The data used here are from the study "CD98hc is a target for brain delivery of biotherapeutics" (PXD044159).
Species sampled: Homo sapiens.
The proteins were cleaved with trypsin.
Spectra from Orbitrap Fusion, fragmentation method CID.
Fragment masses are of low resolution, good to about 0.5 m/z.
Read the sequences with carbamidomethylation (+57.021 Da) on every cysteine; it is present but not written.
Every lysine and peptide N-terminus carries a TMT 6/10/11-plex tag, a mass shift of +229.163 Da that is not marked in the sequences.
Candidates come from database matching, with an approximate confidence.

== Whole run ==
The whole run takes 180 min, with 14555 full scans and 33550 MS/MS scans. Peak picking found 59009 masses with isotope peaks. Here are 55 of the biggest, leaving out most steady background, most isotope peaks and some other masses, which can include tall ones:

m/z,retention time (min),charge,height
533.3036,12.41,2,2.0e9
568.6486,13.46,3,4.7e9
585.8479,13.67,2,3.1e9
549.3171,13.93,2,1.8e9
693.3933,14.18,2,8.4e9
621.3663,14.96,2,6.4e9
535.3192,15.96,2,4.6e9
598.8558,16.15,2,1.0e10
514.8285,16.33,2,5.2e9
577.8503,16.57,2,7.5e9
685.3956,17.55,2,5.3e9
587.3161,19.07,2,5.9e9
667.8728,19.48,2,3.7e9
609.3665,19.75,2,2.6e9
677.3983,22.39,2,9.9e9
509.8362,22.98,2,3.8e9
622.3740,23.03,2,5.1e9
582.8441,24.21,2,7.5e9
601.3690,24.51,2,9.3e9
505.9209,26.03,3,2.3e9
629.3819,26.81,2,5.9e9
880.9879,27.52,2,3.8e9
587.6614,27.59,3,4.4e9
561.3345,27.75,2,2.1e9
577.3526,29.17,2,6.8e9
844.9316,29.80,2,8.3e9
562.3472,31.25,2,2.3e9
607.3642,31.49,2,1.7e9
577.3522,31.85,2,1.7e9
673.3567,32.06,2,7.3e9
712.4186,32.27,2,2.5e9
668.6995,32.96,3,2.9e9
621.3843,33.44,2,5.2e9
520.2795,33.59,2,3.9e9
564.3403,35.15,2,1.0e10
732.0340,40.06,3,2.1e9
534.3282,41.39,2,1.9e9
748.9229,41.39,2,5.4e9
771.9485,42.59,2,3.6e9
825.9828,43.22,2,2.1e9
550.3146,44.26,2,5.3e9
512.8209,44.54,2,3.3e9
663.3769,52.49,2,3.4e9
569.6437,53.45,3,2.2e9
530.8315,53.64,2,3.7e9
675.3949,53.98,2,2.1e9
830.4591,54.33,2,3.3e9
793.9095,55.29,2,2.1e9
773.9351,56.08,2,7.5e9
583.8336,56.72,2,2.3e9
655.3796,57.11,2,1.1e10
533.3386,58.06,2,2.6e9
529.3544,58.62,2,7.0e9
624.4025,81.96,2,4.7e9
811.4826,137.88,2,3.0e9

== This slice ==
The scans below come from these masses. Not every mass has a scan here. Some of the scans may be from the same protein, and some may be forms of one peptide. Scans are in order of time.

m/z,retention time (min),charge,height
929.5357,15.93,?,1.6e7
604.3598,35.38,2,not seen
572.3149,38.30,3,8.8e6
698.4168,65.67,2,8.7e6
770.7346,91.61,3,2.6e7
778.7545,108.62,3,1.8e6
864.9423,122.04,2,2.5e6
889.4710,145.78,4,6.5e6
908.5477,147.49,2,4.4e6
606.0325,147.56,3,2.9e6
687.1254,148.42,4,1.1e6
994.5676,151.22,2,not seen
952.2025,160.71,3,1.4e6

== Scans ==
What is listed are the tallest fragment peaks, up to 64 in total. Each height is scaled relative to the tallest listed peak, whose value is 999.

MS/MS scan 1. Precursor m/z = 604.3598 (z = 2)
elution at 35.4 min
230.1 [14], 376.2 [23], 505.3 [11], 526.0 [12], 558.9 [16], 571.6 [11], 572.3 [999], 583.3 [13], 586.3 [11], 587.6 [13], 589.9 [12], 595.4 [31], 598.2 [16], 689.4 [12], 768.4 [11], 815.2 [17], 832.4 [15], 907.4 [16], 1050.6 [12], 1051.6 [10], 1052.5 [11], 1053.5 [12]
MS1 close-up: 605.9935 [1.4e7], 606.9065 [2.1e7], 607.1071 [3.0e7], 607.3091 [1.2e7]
Peak annotations: 376.2 (y1), 505.3 (y2), 832.4 (b6), 572.3 (b4-H2O), 595.4 (prec-H2O++)
Candidate: AAM(+15.99)ALEK, probability 0.99
From: Ferritin light chain (FTL, P02792)

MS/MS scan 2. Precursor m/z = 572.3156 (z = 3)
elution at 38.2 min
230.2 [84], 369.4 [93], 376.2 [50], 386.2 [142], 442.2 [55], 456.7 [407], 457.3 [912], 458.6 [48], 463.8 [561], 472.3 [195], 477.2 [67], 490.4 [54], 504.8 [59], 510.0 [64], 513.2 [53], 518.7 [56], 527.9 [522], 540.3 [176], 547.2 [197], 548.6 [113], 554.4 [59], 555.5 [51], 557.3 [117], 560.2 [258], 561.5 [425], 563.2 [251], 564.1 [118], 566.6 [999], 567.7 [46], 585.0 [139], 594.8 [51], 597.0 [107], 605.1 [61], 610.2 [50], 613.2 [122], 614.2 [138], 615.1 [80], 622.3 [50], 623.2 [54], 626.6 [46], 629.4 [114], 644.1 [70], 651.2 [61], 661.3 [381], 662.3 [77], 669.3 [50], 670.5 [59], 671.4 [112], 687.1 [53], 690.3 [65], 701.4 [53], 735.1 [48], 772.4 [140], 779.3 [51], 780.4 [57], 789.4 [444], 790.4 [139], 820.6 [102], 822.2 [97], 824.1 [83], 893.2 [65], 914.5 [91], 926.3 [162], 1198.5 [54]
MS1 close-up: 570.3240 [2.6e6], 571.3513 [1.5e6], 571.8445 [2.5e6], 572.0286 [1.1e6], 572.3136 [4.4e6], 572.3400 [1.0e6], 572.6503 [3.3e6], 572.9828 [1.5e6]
Peak annotations: 376.2 (y1), 547.2 (y3), 661.3 (y4), 513.2 (y7++), 622.3 (y9++), 690.3 (b4), 527.9 (b7++), 585.0 (b8++), 772.4 (y5-NH3), 518.7 (b7-H2O++), 463.8 (y6++ or b6++), 472.3 (b2 or y2-H2O), 613.2 (b9++ or y9-H2O++), 789.4 (y5 or b5), 926.3 (y6 or b6), 566.6 (prec-H2O+++)
Candidate: IESMVHQNGNK, probability 0.99
From: GTPase IMAP family member 8 (GIMAP8, Q8ND71)

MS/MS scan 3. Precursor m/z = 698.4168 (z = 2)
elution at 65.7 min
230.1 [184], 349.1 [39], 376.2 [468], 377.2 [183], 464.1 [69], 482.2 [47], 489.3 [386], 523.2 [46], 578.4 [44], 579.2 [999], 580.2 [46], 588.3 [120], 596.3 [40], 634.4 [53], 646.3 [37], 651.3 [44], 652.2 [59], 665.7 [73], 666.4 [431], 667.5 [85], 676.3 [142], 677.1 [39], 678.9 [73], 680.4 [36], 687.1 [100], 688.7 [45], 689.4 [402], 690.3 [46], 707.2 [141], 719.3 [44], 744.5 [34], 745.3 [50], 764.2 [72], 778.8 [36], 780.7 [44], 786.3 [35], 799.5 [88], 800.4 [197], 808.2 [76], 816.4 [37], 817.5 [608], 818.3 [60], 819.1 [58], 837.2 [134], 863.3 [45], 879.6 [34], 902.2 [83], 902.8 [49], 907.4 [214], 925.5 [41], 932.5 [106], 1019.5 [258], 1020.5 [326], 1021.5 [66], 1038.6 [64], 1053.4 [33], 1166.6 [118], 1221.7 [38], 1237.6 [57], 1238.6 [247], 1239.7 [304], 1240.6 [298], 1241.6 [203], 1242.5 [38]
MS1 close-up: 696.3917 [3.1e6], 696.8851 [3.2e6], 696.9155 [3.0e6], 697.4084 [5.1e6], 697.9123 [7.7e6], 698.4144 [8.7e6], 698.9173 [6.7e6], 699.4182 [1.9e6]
Peak annotations: 376.2 (y1), 489.3 (y2), 588.3 (y3), 817.5 (y5), 932.5 (y6), 1019.5 (y7), 377.2 (b1), 464.1 (b2), 579.2 (b3), 707.2 (b4), 808.2 (b5), 907.4 (b6), 1020.5 (b7), 799.5 (y5-H2O), 800.4 (y5-NH3), 349.1 (a1), 580.2 (b3 iso1), 818.3 (y5 iso1), 1021.5 (b7 iso1)
Candidate: FSDQTVIK, probability 0.99
From: GTPase IMAP family member 8 (GIMAP8, Q8ND71)

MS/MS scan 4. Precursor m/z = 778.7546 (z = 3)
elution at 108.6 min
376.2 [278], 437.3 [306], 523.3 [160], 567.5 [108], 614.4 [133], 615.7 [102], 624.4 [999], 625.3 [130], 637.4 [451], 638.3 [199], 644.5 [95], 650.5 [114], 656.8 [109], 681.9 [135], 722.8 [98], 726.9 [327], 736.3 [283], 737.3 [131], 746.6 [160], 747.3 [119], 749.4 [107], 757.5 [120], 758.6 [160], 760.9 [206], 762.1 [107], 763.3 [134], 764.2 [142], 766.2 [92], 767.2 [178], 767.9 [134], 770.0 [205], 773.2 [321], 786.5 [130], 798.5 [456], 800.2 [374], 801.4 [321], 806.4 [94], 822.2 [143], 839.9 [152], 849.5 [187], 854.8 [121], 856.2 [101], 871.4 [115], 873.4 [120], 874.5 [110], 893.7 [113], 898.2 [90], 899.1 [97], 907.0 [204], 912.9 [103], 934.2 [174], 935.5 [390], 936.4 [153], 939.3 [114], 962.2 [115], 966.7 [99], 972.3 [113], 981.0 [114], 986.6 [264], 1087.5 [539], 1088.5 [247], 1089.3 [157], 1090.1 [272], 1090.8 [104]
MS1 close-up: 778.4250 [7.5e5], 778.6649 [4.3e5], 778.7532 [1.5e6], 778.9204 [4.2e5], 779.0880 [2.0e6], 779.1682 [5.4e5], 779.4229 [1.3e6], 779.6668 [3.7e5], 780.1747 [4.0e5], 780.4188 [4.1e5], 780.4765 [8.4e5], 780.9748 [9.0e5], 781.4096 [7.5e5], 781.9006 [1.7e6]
Peak annotations: 376.2 (y1), 523.3 (y2), 637.4 (y3), 736.3 (y4), 873.4 (y5), 437.3 (y5++), 567.5 (y7++), 624.4 (y9++), 681.9 (y10++), 757.5 (b5), 871.4 (b6), 1087.5 (b8), 800.2 (b13++), 849.5 (b14++), 638.3 (y3 iso1), 737.3 (y4 iso1), 1088.5 (b8 iso1)
Candidate: VESLVNTN(+0.98)GGPYHVNFK, probability 0.98
From: GTPase IMAP family member 8 (GIMAP8, Q8ND71)

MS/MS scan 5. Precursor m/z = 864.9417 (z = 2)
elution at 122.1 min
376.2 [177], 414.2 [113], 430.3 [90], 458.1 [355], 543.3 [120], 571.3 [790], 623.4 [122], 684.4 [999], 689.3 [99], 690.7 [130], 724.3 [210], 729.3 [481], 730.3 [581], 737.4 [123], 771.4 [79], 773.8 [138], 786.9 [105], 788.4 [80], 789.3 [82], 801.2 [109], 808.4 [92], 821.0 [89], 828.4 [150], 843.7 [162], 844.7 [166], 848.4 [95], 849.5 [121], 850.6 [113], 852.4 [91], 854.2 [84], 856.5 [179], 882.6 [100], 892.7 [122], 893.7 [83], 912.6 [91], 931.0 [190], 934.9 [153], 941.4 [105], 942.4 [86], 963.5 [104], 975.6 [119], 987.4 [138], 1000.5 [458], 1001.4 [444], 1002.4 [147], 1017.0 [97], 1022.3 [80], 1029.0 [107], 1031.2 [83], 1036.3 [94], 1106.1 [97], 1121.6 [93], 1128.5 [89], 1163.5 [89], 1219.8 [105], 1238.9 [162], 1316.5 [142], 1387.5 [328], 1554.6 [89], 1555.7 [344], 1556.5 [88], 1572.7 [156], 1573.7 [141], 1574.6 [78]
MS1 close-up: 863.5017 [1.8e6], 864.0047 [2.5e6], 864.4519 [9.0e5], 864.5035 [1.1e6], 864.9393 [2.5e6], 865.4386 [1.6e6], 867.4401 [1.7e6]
Peak annotations: 729.3 (y5), 941.4 (y7), 414.2 (b2), 788.4 (b5), 1000.5 (b7), 1163.5 (b8), 1554.6 (b11), 771.4 (b5-NH3)
Candidate: LATSWPDYYIDR, probability 0.98
From: Disheveled-associated activator of morphogenesis 2 (DAAM2, Q86T65)

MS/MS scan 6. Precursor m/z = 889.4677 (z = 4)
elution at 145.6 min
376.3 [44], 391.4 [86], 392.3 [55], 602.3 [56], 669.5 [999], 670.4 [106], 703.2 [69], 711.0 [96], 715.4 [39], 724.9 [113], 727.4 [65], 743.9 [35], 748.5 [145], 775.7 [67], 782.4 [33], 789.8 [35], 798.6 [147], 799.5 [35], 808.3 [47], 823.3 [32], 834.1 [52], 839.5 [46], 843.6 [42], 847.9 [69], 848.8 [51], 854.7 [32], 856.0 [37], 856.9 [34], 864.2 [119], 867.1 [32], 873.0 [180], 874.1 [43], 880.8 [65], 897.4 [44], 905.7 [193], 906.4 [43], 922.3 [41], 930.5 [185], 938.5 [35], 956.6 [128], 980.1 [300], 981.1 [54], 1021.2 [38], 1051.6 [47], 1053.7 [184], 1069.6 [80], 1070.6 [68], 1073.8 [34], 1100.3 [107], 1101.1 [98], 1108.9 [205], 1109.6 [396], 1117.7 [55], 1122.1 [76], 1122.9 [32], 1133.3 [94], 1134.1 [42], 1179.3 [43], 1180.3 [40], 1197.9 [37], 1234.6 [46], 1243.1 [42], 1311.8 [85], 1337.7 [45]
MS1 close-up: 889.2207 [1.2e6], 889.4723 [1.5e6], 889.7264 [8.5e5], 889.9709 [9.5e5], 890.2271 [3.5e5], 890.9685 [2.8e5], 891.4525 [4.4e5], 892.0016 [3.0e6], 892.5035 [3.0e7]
Peak annotations: 376.3 (y1), 782.4 (y4), 897.4 (y5), 1337.7 (y9), 669.5 (y9++), 873.0 (y12++), 930.5 (y13++), 980.1 (y14++), 1053.7 (y15++), 1122.1 (y16++), 748.5 (y16+++), 1179.3 (y17++), 1243.1 (y18++), 602.3 (b4), 715.4 (b5), 843.6 (b6), 956.6 (b7), 1069.6 (b8), 1197.9 (b9), 1311.8 (b10), 724.9 (b11++), 798.6 (b12++), 905.7 (b14++), 1108.9 (b17++), 938.5 (b7-H2O), 1100.3 (b17-H2O++), 1070.6 (b8 iso1)
Candidate: SALTIQLIQNHFVDEYDPTIEDSYRK selected as M+1, probability 0.90
From: GTPase HRas (HRAS, P01112) (or a close relative)

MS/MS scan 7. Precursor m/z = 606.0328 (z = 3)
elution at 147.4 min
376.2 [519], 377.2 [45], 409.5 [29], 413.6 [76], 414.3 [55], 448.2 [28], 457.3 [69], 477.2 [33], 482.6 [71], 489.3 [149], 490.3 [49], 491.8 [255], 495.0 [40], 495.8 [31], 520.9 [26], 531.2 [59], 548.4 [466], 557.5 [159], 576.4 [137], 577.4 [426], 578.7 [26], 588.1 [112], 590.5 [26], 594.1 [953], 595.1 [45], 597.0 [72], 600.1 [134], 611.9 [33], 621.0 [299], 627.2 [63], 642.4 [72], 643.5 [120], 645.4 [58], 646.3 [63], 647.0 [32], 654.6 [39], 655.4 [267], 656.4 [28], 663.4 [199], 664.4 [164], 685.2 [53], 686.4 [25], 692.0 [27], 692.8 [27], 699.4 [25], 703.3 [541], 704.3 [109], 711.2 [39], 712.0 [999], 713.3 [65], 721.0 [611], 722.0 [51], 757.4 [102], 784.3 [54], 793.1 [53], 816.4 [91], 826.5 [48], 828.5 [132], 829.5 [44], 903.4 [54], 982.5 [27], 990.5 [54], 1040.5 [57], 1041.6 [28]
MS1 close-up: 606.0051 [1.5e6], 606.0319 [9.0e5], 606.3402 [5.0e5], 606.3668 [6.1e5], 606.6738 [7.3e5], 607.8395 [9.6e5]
Peak annotations: 376.2 (y1), 489.3 (y2), 576.4 (y3), 663.4 (y4), 588.1 (y9++), 642.4 (b4), 757.4 (b5), 828.5 (b6), 1040.5 (b8), 577.4 (b9++), 621.0 (b10++), 721.0 (b12++), 645.4 (y4-H2O), 655.4 (b11-H2O++), 712.0 (b12-H2O++), 600.1 (prec-H2O+++), 377.2 (y1 iso1), 490.3 (y2 iso1), 829.5 (b6 iso1), 1041.6 (b8 iso1)
Candidate: VSIIDAPDISSLK, probability 0.99
From: GTPase IMAP family member 8 (GIMAP8, Q8ND71)

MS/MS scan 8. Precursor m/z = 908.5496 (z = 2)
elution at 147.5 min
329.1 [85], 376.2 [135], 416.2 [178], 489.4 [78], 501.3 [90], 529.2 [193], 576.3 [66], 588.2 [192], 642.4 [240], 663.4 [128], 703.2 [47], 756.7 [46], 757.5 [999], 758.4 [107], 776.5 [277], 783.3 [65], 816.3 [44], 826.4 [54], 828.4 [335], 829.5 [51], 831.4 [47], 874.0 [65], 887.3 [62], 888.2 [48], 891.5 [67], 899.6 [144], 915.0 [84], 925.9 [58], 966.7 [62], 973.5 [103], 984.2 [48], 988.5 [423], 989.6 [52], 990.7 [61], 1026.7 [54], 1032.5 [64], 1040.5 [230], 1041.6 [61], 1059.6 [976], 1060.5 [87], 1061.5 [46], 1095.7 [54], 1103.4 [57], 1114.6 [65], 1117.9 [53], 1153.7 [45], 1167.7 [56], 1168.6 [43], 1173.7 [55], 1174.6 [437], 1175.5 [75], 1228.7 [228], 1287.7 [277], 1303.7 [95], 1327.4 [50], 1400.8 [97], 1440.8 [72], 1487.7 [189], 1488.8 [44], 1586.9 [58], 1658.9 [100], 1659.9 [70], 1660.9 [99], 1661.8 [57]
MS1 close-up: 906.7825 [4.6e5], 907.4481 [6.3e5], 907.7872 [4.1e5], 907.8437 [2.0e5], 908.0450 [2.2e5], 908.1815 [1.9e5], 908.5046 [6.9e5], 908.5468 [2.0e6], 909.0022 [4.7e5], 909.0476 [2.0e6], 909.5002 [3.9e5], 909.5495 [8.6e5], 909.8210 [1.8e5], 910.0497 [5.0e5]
Same neutral mass as scan 7, at another charge and at about the same time. Shared peaks include that scan's b5, b6, b8, y1, y2, y3, y4 and y9++.
Peak annotations: 376.2 (y1), 489.4 (y2), 576.3 (y3), 663.4 (y4), 776.5 (y5), 891.5 (y6), 988.5 (y7), 1059.6 (y8), 1174.6 (y9), 588.2 (y9++), 1287.7 (y10), 1400.8 (y11), 1487.7 (y12), 329.1 (b1), 416.2 (b2), 529.2 (b3), 642.4 (b4), 757.5 (b5), 828.4 (b6), 1040.5 (b8), 1153.7 (b9), 1440.8 (b12), 501.3 (a3), 899.6 (prec-H2O++), 829.5 (b6 iso1), 989.6 (y7 iso1), 1060.5 (y8 iso1), 1175.5 (y9 iso1), 1488.8 (y12 iso1)
Candidate: VSIIDAPDISSLK, probability 0.99
From: GTPase IMAP family member 8 (GIMAP8, Q8ND71)

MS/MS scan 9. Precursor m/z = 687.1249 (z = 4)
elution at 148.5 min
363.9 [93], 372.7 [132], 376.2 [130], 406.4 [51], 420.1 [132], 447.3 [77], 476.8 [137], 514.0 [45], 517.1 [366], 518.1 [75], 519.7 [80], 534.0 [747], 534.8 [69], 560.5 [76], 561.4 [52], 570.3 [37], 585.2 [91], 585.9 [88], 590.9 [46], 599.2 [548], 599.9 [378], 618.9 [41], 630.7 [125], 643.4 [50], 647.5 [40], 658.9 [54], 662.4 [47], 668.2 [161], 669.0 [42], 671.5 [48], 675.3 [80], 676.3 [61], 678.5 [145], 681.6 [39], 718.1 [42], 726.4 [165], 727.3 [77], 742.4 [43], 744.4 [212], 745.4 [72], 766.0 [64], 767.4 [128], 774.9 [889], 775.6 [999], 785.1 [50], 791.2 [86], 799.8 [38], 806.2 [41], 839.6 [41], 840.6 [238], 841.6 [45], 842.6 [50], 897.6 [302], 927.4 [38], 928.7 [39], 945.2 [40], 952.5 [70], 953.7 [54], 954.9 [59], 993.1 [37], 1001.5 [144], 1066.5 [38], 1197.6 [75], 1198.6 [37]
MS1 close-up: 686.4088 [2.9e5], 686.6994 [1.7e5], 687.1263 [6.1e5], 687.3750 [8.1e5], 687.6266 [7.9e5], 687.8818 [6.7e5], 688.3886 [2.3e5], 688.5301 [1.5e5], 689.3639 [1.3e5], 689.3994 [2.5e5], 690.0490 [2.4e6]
Peak annotations: 376.2 (y1), 447.3 (y2), 744.4 (y5), 372.7 (y5++), 774.9 (y12++), 517.1 (y12+++), 840.6 (y13++), 897.6 (y14++), 363.9 (b4++), 420.1 (b5++), 952.5 (b6), 476.8 (b6++), 1066.5 (b7), 534.0 (b7++), 1197.6 (b8), 599.2 (b8++), 767.4 (b18+++), 668.2 (b15+++ or y16-H2O+++), 1001.5 (b15++ or y16-H2O++), 745.4 (y5 iso1), 953.7 (b6 iso1), 1198.6 (b8 iso1)
Candidate: HFPDILNMPSELQHLPEAAK, probability 0.99
From: Disheveled-associated activator of morphogenesis 2 (DAAM2, Q86T65)

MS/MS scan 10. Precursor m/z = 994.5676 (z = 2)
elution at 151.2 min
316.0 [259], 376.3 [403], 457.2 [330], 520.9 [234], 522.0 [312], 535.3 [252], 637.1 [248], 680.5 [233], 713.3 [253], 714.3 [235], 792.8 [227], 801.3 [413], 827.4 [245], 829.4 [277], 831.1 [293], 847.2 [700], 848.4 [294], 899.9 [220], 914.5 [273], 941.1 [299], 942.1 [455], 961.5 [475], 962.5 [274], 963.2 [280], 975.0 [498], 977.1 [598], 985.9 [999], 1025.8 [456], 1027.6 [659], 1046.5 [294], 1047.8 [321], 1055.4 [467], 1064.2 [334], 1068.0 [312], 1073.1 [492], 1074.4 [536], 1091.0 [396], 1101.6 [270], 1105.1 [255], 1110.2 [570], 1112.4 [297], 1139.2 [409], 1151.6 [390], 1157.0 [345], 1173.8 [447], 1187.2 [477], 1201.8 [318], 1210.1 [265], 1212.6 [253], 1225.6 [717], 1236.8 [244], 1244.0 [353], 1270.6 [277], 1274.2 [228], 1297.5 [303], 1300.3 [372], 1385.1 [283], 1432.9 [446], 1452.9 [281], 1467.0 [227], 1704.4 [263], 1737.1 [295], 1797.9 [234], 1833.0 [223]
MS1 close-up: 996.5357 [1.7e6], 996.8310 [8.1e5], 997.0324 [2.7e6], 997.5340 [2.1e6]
Peak annotations: 376.3 (y1), 847.2 (y5), 961.5 (y6), 1074.4 (y7), 1432.9 (y10), 457.2 (b2), 801.3 (b5), 914.5 (b6), 1027.6 (b7), 1270.6 (b9), 829.4 (y5-H2O), 316.0 (a1), 985.9 (prec-H2O++), 848.4 (y5 iso1), 962.5 (y6 iso1)
Candidate: NIVNMLINENEVK, probability 0.99
From: Disheveled-associated activator of morphogenesis 2 (DAAM2, Q86T65)

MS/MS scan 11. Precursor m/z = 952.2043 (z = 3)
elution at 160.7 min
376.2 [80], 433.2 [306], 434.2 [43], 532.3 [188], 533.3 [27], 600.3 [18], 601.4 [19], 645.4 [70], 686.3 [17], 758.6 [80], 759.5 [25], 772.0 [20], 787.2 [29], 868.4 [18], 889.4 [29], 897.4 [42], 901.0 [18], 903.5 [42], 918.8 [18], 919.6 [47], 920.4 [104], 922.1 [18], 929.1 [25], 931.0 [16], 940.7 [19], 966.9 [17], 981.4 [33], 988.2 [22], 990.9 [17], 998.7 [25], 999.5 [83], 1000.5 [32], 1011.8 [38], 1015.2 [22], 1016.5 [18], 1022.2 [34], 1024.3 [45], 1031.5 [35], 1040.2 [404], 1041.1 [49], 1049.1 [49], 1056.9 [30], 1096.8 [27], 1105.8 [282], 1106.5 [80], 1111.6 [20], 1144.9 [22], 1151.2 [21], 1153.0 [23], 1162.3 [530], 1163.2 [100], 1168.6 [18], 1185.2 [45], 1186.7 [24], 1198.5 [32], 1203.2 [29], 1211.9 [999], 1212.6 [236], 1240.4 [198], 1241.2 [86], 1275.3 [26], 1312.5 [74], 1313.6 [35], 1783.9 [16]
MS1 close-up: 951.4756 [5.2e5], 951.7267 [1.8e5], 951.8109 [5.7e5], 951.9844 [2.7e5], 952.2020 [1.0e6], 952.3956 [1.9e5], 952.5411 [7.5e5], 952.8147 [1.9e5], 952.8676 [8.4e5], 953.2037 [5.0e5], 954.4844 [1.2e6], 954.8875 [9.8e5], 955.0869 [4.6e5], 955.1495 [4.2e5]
Peak annotations: 376.2 (y1), 433.2 (y2), 532.3 (y3), 645.4 (y4), 758.6 (y5), 1198.5 (b9), 1312.5 (b10), 999.5 (b17++), 1049.1 (b18++), 1105.8 (b19++), 1162.3 (b20++), 1211.9 (b21++), 1040.2 (b18-H2O++), 1153.0 (b20-H2O++), 1240.4 (b22++ or y22-H2O++), 434.2 (y2 iso1), 533.3 (y3 iso1), 759.5 (y5 iso1), 1313.6 (b10 iso1)
Candidate: QLQSTGPEQNPGTSELTVLLVGK, probability 0.90
From: GTPase IMAP family member 8 (GIMAP8, Q8ND71)

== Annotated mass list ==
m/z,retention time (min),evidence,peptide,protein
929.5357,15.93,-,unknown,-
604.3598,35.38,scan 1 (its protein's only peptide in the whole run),AAM(+15.99)ALEK,FTL (rests on one peptide)
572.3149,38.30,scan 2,IESMVHQNGNK,GIMAP8
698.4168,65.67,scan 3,FSDQTVIK,GIMAP8
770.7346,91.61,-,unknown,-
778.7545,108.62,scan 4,VESLVNTN(+0.98)GGPYHVNFK,GIMAP8
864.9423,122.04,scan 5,LATSWPDYYIDR,DAAM2
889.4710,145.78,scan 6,SALTIQLIQNHFVDEYDPTIEDSYRK selected as M+1,HRAS (or a close relative)
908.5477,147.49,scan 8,VSIIDAPDISSLK,GIMAP8
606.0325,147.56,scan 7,VSIIDAPDISSLK,GIMAP8
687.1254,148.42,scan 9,HFPDILNMPSELQHLPEAAK,DAAM2
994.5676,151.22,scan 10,NIVNMLINENEVK,DAAM2
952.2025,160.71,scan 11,QLQSTGPEQNPGTSELTVLLVGK,GIMAP8

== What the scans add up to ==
- Scans 2, 3, 4, 7, 8 and 11: 5 peptides of GTPase IMAP family member 8 (GIMAP8, Q8ND71). These scans cover residues 40-47, 189-205, 233-255, 298-310 and 419-429 of its 665 residues.
- Scans 5, 9 and 10: 3 peptides of Disheveled-associated activator of morphogenesis 2 (DAAM2, Q86T65). These scans cover residues 94-105, 430-442 and 852-871 of its 1068 residues.